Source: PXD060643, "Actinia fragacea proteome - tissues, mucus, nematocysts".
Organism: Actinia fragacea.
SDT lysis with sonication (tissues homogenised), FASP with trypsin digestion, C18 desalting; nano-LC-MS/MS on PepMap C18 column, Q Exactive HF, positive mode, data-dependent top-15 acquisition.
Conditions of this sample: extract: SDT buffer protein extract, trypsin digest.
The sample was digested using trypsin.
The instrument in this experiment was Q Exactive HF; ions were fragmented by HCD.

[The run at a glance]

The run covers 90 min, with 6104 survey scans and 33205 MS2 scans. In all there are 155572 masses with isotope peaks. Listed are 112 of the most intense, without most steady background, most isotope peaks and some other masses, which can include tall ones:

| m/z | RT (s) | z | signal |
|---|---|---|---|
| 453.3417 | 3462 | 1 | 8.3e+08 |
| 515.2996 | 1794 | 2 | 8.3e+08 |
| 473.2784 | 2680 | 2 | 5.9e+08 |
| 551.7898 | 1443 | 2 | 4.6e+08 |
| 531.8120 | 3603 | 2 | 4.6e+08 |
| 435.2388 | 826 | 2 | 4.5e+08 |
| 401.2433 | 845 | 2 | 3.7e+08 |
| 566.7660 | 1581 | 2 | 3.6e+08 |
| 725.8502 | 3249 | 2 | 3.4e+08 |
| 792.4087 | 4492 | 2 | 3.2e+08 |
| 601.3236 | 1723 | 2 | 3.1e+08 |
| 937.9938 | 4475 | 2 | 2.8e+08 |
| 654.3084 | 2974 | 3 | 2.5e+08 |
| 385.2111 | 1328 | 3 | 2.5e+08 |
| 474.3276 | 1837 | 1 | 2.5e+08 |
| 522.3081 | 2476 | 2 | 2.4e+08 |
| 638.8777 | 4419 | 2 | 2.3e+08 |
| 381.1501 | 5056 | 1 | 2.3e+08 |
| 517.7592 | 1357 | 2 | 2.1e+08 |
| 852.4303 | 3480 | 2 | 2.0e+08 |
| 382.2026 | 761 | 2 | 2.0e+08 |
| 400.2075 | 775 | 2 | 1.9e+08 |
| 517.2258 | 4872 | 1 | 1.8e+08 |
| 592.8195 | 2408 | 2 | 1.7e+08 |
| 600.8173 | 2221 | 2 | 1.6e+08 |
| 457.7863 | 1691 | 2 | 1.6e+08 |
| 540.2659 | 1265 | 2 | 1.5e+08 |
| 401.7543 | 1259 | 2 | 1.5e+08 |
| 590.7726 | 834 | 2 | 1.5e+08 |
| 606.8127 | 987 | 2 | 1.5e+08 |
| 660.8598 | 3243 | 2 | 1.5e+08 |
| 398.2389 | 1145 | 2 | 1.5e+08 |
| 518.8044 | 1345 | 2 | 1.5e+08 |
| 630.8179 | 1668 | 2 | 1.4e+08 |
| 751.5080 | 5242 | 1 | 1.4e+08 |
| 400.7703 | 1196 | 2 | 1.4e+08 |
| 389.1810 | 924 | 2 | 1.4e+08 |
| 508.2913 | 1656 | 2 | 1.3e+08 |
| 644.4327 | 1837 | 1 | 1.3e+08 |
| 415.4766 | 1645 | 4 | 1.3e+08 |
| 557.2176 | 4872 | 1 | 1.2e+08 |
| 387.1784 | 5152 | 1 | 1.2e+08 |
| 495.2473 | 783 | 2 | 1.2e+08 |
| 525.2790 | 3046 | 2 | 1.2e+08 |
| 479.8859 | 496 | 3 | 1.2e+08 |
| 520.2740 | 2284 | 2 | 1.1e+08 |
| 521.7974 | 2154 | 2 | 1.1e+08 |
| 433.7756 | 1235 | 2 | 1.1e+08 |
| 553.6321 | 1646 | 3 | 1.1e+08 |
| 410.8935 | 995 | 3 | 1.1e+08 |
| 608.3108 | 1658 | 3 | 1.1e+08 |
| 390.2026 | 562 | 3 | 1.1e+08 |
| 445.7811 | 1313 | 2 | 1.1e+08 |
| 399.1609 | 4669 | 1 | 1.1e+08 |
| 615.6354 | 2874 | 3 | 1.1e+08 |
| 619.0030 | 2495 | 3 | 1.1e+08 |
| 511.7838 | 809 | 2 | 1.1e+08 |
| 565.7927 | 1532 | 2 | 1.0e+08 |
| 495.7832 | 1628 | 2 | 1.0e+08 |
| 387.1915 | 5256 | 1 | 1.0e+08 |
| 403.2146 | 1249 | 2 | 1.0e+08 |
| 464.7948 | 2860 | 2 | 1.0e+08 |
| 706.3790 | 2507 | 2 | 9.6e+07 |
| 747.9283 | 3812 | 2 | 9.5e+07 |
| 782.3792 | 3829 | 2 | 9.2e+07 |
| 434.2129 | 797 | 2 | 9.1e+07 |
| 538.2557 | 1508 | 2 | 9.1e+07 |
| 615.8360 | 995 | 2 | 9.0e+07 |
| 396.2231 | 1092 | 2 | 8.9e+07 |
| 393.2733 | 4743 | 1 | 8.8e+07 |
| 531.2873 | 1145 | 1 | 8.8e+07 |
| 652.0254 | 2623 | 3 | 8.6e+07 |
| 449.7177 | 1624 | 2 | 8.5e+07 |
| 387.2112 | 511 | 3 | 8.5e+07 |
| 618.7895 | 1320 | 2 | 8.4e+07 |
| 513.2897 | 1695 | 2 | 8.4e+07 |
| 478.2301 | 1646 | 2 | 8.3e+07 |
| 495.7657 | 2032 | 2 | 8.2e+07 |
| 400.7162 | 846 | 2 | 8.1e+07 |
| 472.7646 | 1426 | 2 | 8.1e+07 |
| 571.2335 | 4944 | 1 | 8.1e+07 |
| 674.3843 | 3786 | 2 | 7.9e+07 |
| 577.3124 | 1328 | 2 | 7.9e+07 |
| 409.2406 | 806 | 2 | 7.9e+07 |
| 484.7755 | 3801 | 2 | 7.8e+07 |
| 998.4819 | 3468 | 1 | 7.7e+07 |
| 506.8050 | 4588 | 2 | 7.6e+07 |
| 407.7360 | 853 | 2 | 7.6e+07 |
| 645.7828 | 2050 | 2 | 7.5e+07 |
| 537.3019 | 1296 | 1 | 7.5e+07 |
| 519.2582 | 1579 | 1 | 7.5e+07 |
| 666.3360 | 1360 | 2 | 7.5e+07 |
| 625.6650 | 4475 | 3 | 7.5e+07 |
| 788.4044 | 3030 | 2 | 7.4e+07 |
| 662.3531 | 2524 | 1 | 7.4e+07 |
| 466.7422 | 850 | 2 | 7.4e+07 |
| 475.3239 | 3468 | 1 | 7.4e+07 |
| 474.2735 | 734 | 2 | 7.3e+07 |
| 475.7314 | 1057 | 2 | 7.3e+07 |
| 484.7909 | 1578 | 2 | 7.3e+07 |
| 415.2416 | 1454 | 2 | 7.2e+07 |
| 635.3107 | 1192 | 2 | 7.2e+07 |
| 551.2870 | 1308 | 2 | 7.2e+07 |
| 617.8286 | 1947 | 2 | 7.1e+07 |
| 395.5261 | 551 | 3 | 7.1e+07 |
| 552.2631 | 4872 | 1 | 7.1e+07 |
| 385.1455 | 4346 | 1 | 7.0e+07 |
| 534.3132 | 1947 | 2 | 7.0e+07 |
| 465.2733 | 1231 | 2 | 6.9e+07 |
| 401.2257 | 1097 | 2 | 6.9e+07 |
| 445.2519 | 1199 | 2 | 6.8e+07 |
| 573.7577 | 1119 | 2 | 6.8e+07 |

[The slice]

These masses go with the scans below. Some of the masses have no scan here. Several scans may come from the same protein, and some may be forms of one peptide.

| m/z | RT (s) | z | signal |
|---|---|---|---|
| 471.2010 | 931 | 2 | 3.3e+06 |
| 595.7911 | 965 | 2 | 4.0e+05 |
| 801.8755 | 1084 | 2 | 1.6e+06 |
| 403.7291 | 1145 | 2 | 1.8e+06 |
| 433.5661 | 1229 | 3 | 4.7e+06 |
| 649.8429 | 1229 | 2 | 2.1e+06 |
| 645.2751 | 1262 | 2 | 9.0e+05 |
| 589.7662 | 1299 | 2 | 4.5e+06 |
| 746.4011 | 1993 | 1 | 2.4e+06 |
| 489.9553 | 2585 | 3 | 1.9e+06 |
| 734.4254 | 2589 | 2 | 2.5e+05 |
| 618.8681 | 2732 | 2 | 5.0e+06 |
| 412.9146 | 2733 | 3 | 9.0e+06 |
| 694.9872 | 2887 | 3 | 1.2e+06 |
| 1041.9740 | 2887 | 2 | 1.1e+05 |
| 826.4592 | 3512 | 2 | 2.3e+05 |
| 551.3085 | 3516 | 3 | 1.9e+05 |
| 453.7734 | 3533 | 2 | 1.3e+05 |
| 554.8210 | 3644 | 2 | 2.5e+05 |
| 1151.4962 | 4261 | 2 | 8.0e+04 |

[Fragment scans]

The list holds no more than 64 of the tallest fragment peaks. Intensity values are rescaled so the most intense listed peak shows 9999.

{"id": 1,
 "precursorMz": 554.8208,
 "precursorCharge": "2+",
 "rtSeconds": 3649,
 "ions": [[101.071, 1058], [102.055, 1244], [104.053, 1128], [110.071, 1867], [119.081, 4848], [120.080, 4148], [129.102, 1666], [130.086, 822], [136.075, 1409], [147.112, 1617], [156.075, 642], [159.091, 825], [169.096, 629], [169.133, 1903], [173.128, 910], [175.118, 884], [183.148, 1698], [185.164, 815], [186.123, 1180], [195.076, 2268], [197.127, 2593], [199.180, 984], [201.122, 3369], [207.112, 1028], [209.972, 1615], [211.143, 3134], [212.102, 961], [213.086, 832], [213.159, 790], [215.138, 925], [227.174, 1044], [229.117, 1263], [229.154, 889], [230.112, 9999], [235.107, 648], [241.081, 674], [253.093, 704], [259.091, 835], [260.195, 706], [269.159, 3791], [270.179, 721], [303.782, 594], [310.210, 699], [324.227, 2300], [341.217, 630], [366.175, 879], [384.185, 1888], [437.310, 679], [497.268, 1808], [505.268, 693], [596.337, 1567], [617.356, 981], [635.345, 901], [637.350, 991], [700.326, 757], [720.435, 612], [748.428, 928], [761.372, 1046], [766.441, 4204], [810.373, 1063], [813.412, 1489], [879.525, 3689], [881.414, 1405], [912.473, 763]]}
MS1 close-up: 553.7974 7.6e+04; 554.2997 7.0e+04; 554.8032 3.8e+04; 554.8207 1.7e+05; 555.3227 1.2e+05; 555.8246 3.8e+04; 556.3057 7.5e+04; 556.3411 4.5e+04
Candidates: {"TQIGLVLDHL": 0.99}
Source protein: Prefoldin subunit 2-like (LOC116291825, A0A6P8HEP8, Actinia tenebrosa)
Assigned peaks: immonium Q (101.071), immonium H (110.071), b2-H2O (212.102), b2-NH3 (213.086), b2 (230.112), y2 (269.159), GLV internal (270.179), y3-H2O (366.175), y3 (384.185), y4 (497.268), y5 (596.337), y7-H2O (748.428), y7 (766.441), y8 (879.525)

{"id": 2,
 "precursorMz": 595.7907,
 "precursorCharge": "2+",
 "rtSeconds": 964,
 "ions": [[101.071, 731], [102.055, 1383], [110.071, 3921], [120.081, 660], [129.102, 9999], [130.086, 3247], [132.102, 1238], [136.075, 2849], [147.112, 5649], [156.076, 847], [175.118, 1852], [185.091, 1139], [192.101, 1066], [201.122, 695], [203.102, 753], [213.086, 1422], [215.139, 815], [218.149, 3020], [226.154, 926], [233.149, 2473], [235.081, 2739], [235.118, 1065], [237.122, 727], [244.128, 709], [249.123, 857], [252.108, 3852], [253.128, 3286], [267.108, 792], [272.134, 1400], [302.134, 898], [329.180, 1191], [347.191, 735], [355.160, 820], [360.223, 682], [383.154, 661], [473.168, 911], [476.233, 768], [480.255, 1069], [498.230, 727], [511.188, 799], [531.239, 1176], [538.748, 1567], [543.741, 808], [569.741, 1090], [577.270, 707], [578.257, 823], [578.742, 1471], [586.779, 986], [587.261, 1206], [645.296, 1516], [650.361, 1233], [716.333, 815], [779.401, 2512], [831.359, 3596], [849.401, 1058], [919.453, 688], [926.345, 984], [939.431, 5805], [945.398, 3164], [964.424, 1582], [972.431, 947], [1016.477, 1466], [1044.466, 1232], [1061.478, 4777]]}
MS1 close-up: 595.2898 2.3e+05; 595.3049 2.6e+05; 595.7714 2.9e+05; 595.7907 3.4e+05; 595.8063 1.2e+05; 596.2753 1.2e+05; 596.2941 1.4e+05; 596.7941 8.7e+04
Candidates: {"RDPEFADNVK": 0.99}
Source protein: Sushi, von Willebrand factor type A, EGF and pentraxin domain-containing protein 1-like (LOC116291843, A0A6P8HQJ2, Actinia tenebrosa)
Assigned peaks: immonium E (102.055), immonium F (120.081), y1-H2O (129.102), y1-NH3 (130.086), y1 (147.112), b2 (272.134), y3 (360.223), b4 (498.230), b5 (645.296), b6 (716.333), b7 (831.359), y8 (919.453), b8 (945.398), a9 (1016.477), b9 (1044.466)

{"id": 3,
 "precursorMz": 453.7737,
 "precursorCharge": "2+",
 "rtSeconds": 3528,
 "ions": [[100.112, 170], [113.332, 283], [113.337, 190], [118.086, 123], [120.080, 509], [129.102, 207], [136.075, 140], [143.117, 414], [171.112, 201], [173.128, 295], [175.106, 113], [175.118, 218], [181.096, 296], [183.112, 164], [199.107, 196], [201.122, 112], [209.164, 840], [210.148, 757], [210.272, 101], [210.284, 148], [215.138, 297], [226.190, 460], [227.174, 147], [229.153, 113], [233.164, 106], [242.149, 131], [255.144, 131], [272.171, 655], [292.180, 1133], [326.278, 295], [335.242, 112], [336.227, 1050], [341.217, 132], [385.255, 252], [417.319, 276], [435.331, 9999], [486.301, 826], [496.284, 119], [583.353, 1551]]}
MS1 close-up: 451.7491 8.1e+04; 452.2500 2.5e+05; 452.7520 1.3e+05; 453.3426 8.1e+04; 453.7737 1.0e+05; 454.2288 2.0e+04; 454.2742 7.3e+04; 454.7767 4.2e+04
Candidates: {"[-17.0265]-QVLPTIPR": 0.99}
Source protein: Coatomer subunit beta' (LOC116298777, A0A6P8I3Q1, Actinia tenebrosa)
Assigned peaks: y1 (175.118), a2 (183.112), y2-NH3 (255.144), y2 (272.171), y5^2 (292.180), y3 (385.255), y4 (486.301), y5 (583.353)

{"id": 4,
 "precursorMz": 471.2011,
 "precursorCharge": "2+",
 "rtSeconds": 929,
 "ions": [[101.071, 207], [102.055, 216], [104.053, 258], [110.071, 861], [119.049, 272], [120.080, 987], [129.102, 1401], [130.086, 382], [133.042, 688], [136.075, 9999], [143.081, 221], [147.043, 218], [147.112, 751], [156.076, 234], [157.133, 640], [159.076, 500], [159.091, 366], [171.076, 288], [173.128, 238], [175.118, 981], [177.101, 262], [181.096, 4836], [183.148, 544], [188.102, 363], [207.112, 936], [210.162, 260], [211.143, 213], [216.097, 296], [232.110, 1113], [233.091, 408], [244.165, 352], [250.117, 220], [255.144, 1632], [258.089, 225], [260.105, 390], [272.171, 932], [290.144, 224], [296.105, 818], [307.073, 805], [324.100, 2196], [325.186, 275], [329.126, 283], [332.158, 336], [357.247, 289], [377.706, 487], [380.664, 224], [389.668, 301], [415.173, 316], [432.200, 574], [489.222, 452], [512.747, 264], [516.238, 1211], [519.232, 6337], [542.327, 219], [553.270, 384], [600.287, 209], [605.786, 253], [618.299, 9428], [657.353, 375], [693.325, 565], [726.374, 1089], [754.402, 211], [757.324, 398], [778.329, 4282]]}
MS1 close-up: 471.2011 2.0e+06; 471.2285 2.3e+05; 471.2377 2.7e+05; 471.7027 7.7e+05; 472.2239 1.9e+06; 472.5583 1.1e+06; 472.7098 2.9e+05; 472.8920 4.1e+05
Candidates: {"YC[+57.0215]VSC[+57.0215]PR": 0.99}
Source protein: Sushi, von Willebrand factor type A, EGF and pentraxin domain-containing protein 1-like (LOC116291843, A0A6P8HQJ2, Actinia tenebrosa)
Assigned peaks: immonium C(cam) (133.042), immonium Y (136.075), y1 (175.118), C[+57.0215]V-CO internal (232.110), y2-NH3 (255.144), C[+57.0215]P internal (258.089), C[+57.0215]V internal (260.105), y2 (272.171), a2 (296.105), b2 (324.100), y6-H2O^2 (380.664), y6^2 (389.668), y3-NH3 (415.173), y3 (432.200), y4 (519.232), y5-H2O (600.287), y5 (618.299), y6 (778.329)

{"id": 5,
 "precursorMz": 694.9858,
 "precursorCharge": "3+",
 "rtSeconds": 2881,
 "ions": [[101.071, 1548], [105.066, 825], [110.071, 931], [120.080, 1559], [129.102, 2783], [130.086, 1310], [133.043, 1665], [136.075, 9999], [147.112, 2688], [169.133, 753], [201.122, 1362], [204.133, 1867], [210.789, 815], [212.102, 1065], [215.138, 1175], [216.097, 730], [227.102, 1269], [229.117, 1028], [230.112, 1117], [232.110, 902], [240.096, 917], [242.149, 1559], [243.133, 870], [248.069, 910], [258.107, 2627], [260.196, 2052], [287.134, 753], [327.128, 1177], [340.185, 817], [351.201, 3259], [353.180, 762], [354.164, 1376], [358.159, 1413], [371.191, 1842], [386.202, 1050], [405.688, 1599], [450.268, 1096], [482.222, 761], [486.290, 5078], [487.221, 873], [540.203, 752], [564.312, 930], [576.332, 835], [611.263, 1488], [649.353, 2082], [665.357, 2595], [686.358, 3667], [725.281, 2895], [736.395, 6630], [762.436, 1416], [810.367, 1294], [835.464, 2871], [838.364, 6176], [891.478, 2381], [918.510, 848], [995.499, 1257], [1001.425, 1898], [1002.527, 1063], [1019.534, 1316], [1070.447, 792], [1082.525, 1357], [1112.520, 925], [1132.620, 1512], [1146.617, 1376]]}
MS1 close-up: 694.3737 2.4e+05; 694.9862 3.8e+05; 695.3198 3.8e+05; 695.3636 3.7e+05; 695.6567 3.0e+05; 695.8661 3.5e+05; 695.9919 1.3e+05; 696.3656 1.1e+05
Candidates: {"ASEHDQGLYSC[+57.0215]VATNVFGK": 0.99}
Source protein: Sushi, von Willebrand factor type A, EGF and pentraxin domain-containing protein 1-like (LOC116291843, A0A6P8HQJ2, Actinia tenebrosa)
Assigned peaks: immonium Q (101.071), immonium H (110.071), immonium F (120.080), y1-H2O (129.102), y1-NH3 (130.086), immonium C(cam) (133.043), immonium Y (136.075), y1 (147.112), y2 (204.133), TN internal (216.097), SC[+57.0215] internal (248.069), ATN internal (287.134), y3 (351.201), VATN internal (386.202), y4 (450.268), b5 (540.203), y5 (564.312), y6 (665.357), b7 (725.281), y7 (736.395), a8 (810.367), y8 (835.464), b8 (838.364), y9 (995.499), b9 (1001.425), b10-H2O (1070.447), y10 (1082.525)

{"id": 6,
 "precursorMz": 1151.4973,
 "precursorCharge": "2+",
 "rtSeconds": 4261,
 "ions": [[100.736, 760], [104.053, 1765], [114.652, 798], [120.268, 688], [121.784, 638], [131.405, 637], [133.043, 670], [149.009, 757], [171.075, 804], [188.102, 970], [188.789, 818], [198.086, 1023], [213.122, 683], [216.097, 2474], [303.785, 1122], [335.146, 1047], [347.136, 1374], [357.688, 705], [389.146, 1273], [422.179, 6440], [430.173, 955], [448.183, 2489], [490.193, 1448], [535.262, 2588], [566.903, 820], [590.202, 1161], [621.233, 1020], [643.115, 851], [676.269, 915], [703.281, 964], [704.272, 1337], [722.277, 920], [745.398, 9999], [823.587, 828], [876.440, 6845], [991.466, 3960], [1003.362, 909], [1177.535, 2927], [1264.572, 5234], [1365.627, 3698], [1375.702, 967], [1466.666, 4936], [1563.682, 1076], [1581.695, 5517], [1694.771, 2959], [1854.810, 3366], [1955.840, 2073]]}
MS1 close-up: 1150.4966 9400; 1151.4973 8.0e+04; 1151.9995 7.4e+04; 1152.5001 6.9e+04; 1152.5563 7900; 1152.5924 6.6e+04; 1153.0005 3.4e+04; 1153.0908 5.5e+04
Candidates: {"NTMTC[+57.0215]LDTTSWDMPIISC[+57.0215]R": 0.99}
Source protein: Sushi, von Willebrand factor type A, EGF and pentraxin domain-containing protein 1-like (LOC116291843, A0A6P8HQJ2, Actinia tenebrosa)
Assigned peaks: immonium M (104.053), immonium C(cam) (133.043), a2 (188.102), b2-H2O (198.086), b2 (216.097), y2 (335.146), b3 (347.136), C[+57.0215]LD internal (389.146), y3 (422.179), b4-H2O (430.173), b4 (448.183), TC[+57.0215]LD internal (490.193), y4 (535.262), b5-H2O (590.202), b6-H2O (703.281), b6-NH3 (704.272), y6 (745.398), y7 (876.440), y8 (991.466), y9 (1177.535), y10 (1264.572), y11 (1365.627), y12 (1466.666), y13-H2O (1563.682), y13 (1581.695), y14 (1694.771), y15 (1854.810), y16 (1955.840)

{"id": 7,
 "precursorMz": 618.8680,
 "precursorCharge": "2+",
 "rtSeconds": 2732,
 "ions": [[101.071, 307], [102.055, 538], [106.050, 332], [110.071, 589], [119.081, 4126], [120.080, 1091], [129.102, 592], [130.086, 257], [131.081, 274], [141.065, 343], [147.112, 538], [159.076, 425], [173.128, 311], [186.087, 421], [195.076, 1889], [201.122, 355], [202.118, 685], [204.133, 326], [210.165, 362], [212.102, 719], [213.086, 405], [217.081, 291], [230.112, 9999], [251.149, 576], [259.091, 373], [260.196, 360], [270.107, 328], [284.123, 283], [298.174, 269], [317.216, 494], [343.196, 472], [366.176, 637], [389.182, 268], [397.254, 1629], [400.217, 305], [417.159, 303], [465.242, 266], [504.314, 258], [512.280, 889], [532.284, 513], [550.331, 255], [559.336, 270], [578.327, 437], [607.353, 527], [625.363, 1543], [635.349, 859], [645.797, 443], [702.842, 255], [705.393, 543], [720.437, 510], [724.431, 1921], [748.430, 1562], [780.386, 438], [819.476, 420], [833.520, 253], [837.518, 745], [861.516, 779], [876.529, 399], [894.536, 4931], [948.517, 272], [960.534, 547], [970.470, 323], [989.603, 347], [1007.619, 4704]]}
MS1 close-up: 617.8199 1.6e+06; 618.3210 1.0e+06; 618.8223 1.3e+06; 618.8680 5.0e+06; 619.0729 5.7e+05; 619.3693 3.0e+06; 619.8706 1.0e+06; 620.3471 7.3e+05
Relative to scan 1, the neutral mass is about 128.09 Da heavier. The peaks in common include that scan's b2. Moved by the same mass: scan 1's y2 to 397.254 (y3 here), y3 to 512.280 (y4 here), y4 to 625.363 (y5 here), y5 to 724.431 (y6 here), y7 to 894.536 (y8 here).
Candidates: {"TQIGLVLDHLK": 0.99}
Source protein: Prefoldin subunit 2-like (LOC116291825, A0A6P8HEP8, Actinia tenebrosa)
Assigned peaks: immonium Q (101.071), immonium H (110.071), y1-H2O (129.102), y1-NH3 (130.086), y1 (147.112), a2 (202.118), b2-H2O (212.102), b2-NH3 (213.086), b2 (230.112), HL internal (251.149), y2 (260.196), b3 (343.196), LDH internal (366.176), y3 (397.254), b4 (400.217), VLDH internal (465.242), y9^2 (504.314), y4 (512.280), y10-H2O^2 (559.336), y5-H2O (607.353), y5 (625.363), y6 (724.431), y7 (837.518), y8-H2O (876.529), y8 (894.536), y9-H2O (989.603), y9 (1007.619)

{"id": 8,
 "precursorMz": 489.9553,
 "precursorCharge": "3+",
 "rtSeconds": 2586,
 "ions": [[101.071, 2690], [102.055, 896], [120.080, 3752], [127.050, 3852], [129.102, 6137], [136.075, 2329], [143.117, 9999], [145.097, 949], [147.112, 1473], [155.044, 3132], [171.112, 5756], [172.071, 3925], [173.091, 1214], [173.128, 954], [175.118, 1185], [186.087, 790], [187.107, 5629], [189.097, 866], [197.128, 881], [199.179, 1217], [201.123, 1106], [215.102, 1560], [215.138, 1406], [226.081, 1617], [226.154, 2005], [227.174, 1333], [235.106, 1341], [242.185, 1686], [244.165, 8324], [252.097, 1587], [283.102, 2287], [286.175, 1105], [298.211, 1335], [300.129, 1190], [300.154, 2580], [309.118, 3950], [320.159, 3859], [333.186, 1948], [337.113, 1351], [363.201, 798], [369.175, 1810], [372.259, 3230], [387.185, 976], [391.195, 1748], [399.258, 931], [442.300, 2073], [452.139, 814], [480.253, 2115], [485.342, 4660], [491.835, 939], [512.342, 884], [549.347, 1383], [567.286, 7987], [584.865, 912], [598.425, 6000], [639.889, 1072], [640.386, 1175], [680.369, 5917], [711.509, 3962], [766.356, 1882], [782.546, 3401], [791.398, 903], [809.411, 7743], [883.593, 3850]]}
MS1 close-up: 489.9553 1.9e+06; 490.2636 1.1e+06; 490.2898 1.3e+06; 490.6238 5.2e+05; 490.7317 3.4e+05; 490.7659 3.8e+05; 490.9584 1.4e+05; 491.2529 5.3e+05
Candidates: {"GNQADVTALLLKPK": 0.99}
Source protein: Sushi, von Willebrand factor type A, EGF and pentraxin domain-containing protein 1-like (LOC116291843, A0A6P8HQJ2, Actinia tenebrosa)
Assigned peaks: immonium Q (101.071), y1-H2O (129.102), y1 (147.112), b2-NH3 (155.044), b2 (172.071), y2-H2O (226.154), y2 (244.165), b3-NH3 (283.102), TAL internal (286.175), ALL internal (298.211), b3 (300.129), y3 (372.259), ADVT internal (387.185), TALL internal (399.258), y8^2 (442.300), y4 (485.342), y9^2 (491.835), y10^2 (549.347), y11^2 (584.865), y5 (598.425), y12-H2O^2 (639.889), y12-NH3^2 (640.386), y6 (711.509), y7 (782.546), y8 (883.593)

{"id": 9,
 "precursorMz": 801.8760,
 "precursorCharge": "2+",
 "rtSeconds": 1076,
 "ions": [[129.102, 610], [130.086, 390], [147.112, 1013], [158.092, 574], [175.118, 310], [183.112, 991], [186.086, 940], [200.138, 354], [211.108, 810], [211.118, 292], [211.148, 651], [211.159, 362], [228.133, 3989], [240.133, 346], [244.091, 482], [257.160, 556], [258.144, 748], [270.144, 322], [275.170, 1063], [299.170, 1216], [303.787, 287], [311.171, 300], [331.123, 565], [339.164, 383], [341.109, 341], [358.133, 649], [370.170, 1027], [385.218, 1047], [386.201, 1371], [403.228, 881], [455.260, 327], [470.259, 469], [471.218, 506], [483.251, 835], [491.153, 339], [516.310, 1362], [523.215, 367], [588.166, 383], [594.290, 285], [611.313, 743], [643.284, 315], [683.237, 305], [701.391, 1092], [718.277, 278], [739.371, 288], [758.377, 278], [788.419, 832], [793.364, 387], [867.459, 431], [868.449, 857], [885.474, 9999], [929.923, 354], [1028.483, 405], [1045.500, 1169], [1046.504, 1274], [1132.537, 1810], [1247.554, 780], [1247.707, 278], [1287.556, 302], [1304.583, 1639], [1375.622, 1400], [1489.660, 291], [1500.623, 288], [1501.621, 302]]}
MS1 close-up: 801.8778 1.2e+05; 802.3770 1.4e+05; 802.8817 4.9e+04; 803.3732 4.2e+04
Candidates: {"INAGDSC[+57.0215]PSGQIQQK": 0.99}
Source protein: Sushi, von Willebrand factor type A, EGF and pentraxin domain-containing protein 1-like (LOC116291843, A0A6P8HQJ2, Actinia tenebrosa)
Assigned peaks: y1-H2O (129.102), y1-NH3 (130.086), y1 (147.112), NA-CO internal (158.092), NA internal (186.086), a2 (200.138), b2-NH3 (211.108), b2 (228.133), AGD internal (244.091), y2-H2O (257.160), y2-NH3 (258.144), y2 (275.170), b3 (299.170), AGDS internal (331.123), b4-NH3 (339.164), NAGD internal (358.133), PSGQ internal (370.170), y3-H2O (385.218), y3-NH3 (386.201), y3 (403.228), b5 (471.218), PSGQI internal (483.251), y4 (516.310), PSGQIQ internal (611.313), y6 (701.391), b7 (718.277), y7 (788.419), prec-NH3^2 (793.364), y8-H2O (867.459), y8-NH3 (868.449), y8 (885.474), y9-NH3 (1028.483), y9 (1045.500), y9 isotope (1046.504), y10 (1132.537), y11 (1247.554), y12-NH3 (1287.556), y12 (1304.583), y13 (1375.622), y14 (1489.660)

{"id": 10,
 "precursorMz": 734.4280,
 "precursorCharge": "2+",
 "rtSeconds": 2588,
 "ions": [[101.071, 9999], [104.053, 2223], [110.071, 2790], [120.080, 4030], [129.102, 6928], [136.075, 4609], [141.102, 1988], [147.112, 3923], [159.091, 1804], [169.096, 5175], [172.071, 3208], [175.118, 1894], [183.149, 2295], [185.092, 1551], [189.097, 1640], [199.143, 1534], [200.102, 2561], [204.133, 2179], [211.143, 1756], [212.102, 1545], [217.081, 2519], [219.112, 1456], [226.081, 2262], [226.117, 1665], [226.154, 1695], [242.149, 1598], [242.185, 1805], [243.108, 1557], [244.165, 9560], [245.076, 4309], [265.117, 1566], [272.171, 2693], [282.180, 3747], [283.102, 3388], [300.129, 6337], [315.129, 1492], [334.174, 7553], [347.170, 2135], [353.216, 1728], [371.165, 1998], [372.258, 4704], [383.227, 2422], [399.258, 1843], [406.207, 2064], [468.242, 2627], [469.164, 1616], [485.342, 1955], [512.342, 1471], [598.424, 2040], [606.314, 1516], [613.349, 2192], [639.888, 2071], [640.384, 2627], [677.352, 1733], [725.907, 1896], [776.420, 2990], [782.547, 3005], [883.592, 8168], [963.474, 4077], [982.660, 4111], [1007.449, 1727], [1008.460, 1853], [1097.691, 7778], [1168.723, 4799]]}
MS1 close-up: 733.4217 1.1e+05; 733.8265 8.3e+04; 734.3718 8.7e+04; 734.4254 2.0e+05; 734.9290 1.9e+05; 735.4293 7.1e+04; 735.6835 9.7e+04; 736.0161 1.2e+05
The same neutral mass as scan 8, at another charge and at about the same time. Shared peaks include scan 8's b3, y1, y2, y3, y4, y5, y7 and y8.
Candidates: {"GNQADVTALLLKPK": 0.99}
Source protein: Sushi, von Willebrand factor type A, EGF and pentraxin domain-containing protein 1-like (LOC116291843, A0A6P8HQJ2, Actinia tenebrosa)
Assigned peaks: immonium Q (101.071), y1-H2O (129.102), y1 (147.112), b2 (172.071), y2-H2O (226.154), y2 (244.165), b3-NH3 (283.102), b3 (300.129), QAD internal (315.129), b4 (371.165), y3 (372.258), TALL internal (399.258), b5-NH3 (469.164), y4 (485.342), y5 (598.424), y12-H2O^2 (639.888), y12-NH3^2 (640.384), prec-NH3^2 (725.907), y7 (782.547), y8 (883.592), y9 (982.660), y10 (1097.691), y11 (1168.723)

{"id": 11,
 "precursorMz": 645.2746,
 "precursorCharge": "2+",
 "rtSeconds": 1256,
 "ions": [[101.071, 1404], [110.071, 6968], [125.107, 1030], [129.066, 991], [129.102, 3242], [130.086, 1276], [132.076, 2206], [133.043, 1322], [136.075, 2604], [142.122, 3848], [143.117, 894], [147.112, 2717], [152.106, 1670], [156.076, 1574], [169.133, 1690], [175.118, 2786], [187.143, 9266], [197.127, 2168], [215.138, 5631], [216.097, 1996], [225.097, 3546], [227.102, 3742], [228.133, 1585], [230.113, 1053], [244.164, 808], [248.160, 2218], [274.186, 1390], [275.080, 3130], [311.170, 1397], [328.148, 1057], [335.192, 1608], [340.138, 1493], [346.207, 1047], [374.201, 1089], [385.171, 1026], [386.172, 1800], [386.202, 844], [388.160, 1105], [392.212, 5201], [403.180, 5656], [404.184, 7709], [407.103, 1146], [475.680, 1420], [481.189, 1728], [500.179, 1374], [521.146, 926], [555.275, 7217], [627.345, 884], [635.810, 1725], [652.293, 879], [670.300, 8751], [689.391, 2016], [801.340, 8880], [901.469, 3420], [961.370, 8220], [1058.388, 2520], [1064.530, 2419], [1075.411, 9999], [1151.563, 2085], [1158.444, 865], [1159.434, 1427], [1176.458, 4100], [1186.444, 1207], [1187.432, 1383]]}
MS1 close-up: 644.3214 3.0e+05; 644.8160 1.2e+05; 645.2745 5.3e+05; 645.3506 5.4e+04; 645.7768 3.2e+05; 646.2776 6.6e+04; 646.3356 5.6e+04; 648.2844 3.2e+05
Candidates: {"LTNC[+57.0215]MN[+0.9840]YGSTK": 0.99}
Source protein: Sushi, von Willebrand factor type A, EGF and pentraxin domain-containing protein 1-like (LOC116291843, A0A6P8HQJ2, Actinia tenebrosa)
Assigned peaks: y1-H2O (129.102), y1-NH3 (130.086), immonium C(cam) (133.043), immonium Y (136.075), y1 (147.112), a2 (187.143), b2-H2O (197.127), b2 (215.138), TN internal (216.097), y2 (248.160), NC[+57.0215] internal (275.080), b3-H2O (311.170), y3 (335.192), y4-H2O (374.201), y4 (392.212), C[+57.0215]MN[+0.9840] internal (407.103), y8^2 (481.189), NC[+57.0215]MN[+0.9840] internal (521.146), y5 (555.275), y6-H2O (652.293), y6 (670.300), y7 (801.340), y8 (961.370), y9-NH3 (1058.388), y9 (1075.411), y10-H2O (1158.444), y10-NH3 (1159.434), y10 (1176.458)

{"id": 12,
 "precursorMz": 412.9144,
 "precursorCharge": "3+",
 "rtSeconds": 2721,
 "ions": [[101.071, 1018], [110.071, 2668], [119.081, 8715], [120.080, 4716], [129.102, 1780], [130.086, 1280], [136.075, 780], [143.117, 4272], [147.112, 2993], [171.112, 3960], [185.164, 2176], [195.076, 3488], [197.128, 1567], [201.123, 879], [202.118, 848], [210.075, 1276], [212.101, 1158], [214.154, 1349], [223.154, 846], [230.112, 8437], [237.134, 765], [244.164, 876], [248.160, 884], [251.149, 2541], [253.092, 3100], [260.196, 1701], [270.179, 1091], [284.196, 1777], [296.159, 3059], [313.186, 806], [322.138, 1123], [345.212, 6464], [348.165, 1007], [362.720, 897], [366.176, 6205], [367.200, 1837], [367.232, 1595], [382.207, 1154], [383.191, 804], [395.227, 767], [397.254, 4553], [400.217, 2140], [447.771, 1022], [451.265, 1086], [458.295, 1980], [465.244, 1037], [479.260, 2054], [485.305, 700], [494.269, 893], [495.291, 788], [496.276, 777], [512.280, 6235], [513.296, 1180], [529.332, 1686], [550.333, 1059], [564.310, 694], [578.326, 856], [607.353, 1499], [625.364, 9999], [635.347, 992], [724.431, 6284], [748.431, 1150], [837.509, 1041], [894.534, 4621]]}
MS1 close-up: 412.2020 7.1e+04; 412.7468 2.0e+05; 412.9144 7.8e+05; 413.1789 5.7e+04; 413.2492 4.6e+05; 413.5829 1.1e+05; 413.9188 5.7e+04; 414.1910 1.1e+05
The same neutral mass as scan 7, at another charge and at about the same time. Shared peaks include scan 7's y1, y2, y3, y4, y5, y6, y7 and y8.
Candidates: {"TQIGLVLDHLK": 0.98}
Source protein: Prefoldin subunit 2-like (LOC116291825, A0A6P8HEP8, Actinia tenebrosa)
Assigned peaks: immonium Q (101.071), immonium H (110.071), y1-H2O (129.102), y1-NH3 (130.086), IG-CO internal (143.117), y1 (147.112), IG internal (171.112), a2 (202.118), b2-H2O (212.101), HL-CO internal (223.154), b2 (230.112), HL internal (251.149), DH internal (253.092), y2 (260.196), GLV internal (270.179), IGL internal (284.196), y5^2 (313.186), y6^2 (362.720), LDH internal (366.176), b4-H2O (382.207), b4-NH3 (383.191), y3 (397.254), b4 (400.217), y8^2 (447.771), VLDH internal (465.244), LDHL internal (479.260), a5 (485.305), y4-H2O (494.269), b5-H2O (495.291), b5-NH3 (496.276), y4 (512.280), b5 (513.296), y5-H2O (607.353), y5 (625.364), y6 (724.431), y7 (837.509), y8 (894.534)

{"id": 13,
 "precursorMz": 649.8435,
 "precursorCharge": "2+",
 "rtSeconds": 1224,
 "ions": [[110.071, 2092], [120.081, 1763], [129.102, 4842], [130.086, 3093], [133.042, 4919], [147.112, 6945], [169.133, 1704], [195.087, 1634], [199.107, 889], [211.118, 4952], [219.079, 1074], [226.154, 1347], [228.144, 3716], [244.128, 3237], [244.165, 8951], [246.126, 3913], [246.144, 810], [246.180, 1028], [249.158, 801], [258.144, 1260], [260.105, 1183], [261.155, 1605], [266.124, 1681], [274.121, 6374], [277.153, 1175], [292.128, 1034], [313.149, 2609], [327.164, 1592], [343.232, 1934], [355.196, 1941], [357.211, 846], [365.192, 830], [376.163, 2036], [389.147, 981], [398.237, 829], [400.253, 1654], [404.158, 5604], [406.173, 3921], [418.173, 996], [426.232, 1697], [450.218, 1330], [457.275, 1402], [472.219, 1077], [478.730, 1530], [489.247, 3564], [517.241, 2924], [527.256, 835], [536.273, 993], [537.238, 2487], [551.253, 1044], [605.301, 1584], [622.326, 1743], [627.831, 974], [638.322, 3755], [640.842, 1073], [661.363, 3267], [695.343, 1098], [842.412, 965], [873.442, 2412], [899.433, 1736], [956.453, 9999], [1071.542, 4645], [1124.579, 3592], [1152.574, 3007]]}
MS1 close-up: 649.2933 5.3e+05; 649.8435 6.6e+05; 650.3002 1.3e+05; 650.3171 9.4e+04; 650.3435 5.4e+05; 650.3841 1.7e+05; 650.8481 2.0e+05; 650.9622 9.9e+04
Candidates: {"ARPTPDGFGGPVK": 0.99}
Source protein: Sushi, von Willebrand factor type A, EGF and pentraxin domain-containing protein 1-like (LOC116291843, A0A6P8HQJ2, Actinia tenebrosa)
Assigned peaks: immonium F (120.081), y1-H2O (129.102), y1-NH3 (130.086), y1 (147.112), PT internal (199.107), b2-NH3 (211.118), b2 (228.144), y2 (246.180), y3 (343.232), y4 (400.253), b9^2 (450.218), y5 (457.275), b10^2 (478.730), b11^2 (527.256), y11^2 (536.273), b6 (638.322), prec-H2O^2 (640.842), y7 (661.363), b7 (695.343), b8 (842.412), y9 (873.442), b9 (899.433), b10 (956.453), y11 (1071.542), a12 (1124.579), b12 (1152.574)

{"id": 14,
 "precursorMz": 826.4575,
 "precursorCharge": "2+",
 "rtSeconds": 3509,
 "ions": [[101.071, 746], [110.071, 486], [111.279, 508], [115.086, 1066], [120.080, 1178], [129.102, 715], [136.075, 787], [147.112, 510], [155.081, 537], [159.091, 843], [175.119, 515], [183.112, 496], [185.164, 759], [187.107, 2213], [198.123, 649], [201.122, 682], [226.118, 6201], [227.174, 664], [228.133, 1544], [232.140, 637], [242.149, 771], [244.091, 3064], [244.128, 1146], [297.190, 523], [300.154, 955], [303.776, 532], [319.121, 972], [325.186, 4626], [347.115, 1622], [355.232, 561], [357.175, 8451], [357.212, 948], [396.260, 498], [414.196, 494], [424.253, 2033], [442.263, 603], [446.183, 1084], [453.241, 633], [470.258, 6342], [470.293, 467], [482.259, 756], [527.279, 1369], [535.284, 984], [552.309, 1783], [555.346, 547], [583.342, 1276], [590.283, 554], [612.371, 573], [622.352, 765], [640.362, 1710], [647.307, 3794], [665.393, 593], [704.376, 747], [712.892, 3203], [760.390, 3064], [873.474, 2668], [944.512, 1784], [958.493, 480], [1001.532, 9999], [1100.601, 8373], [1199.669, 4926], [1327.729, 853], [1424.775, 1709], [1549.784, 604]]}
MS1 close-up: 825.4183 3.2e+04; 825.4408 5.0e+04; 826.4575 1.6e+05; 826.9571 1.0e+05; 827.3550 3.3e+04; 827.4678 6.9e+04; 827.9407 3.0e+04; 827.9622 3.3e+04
Candidates: {"LNPQVVGALLGTQEGR": 0.99}
Source protein: COP9 signalosome complex subunit 6 (LOC116291659, A0A6P8HPW2, Actinia tenebrosa)
Assigned peaks: immonium Q (101.071), y1 (175.119), PQ-CO internal (198.123), PQ internal (226.118), LL internal (227.174), b2 (228.133), y2 (232.140), GAL internal (242.149), a3 (297.190), b3 (325.186), GALL internal (355.232), PQVV internal (424.253), b4 (453.241), b5-NH3 (535.284), b5 (552.309), y5 (590.283), y6 (647.307), y14-NH3^2 (704.376), y14^2 (712.892), y7 (760.390), y8 (873.474), y9 (944.512), y10 (1001.532), y11 (1100.601), y12 (1199.669), y13 (1327.729), y14 (1424.775)

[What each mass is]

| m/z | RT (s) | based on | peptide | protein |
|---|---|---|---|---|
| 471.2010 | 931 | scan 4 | YC[+57.0215]VSC[+57.0215]PR | Sushi, von Willebrand factor type A, EGF and pentraxin domain-containing protein 1-like (A0A6P8HQJ2) |
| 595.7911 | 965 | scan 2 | RDPEFADNVK | Sushi, von Willebrand factor type A, EGF and pentraxin domain-containing protein 1-like (A0A6P8HQJ2) |
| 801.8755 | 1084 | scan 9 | INAGDSC[+57.0215]PSGQIQQK | Sushi, von Willebrand factor type A, EGF and pentraxin domain-containing protein 1-like (A0A6P8HQJ2) |
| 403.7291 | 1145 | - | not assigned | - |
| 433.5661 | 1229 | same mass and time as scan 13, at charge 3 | ARPTPDGFGGPVK | Sushi, von Willebrand factor type A, EGF and pentraxin domain-containing protein 1-like (A0A6P8HQJ2) |
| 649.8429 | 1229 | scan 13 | ARPTPDGFGGPVK | Sushi, von Willebrand factor type A, EGF and pentraxin domain-containing protein 1-like (A0A6P8HQJ2) |
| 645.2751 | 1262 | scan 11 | LTNC[+57.0215]MN[+0.9840]YGSTK | Sushi, von Willebrand factor type A, EGF and pentraxin domain-containing protein 1-like (A0A6P8HQJ2) |
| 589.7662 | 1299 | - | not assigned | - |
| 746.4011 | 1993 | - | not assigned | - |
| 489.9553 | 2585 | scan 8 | GNQADVTALLLKPK | Sushi, von Willebrand factor type A, EGF and pentraxin domain-containing protein 1-like (A0A6P8HQJ2) |
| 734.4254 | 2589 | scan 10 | GNQADVTALLLKPK | Sushi, von Willebrand factor type A, EGF and pentraxin domain-containing protein 1-like (A0A6P8HQJ2) |
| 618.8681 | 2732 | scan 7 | TQIGLVLDHLK | Prefoldin subunit 2-like (A0A6P8HEP8) |
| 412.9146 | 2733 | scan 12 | TQIGLVLDHLK | Prefoldin subunit 2-like (A0A6P8HEP8) |
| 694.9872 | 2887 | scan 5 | ASEHDQGLYSC[+57.0215]VATNVFGK | Sushi, von Willebrand factor type A, EGF and pentraxin domain-containing protein 1-like (A0A6P8HQJ2) |
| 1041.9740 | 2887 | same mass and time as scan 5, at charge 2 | ASEHDQGLYSC[+57.0215]VATNVFGK | Sushi, von Willebrand factor type A, EGF and pentraxin domain-containing protein 1-like (A0A6P8HQJ2) |
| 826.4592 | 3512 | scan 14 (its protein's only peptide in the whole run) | LNPQVVGALLGTQEGR | COP9 signalosome complex subunit 6 (A0A6P8HPW2) (rests on one peptide) |
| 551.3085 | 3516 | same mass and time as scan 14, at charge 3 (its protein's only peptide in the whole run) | LNPQVVGALLGTQEGR | COP9 signalosome complex subunit 6 (A0A6P8HPW2) (rests on one peptide) |
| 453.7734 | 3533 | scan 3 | [-17.0265]-QVLPTIPR | Coatomer subunit beta' (A0A6P8I3Q1) |
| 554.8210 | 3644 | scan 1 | TQIGLVLDHL | Prefoldin subunit 2-like (A0A6P8HEP8) |
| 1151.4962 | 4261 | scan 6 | NTMTC[+57.0215]LDTTSWDMPIISC[+57.0215]R | Sushi, von Willebrand factor type A, EGF and pentraxin domain-containing protein 1-like (A0A6P8HQJ2) |

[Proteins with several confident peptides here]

- Scans 1, 7 and 12: 2 peptides of Prefoldin subunit 2-like (LOC116291825, A0A6P8HEP8, Actinia tenebrosa). These scans cover residues 90-100 of its 151 residues.
- Scans 2, 4, 5, 6, 8, 9, 10, 11 and 13: 8 peptides of Sushi, von Willebrand factor type A, EGF and pentraxin domain-containing protein 1-like (LOC116291843, A0A6P8HQJ2, Actinia tenebrosa). These scans cover residues 470-488, 576-589, 664-673, 730-740, 780-794, 805-811, 957-969 and 989-1007 of its 1027 residues.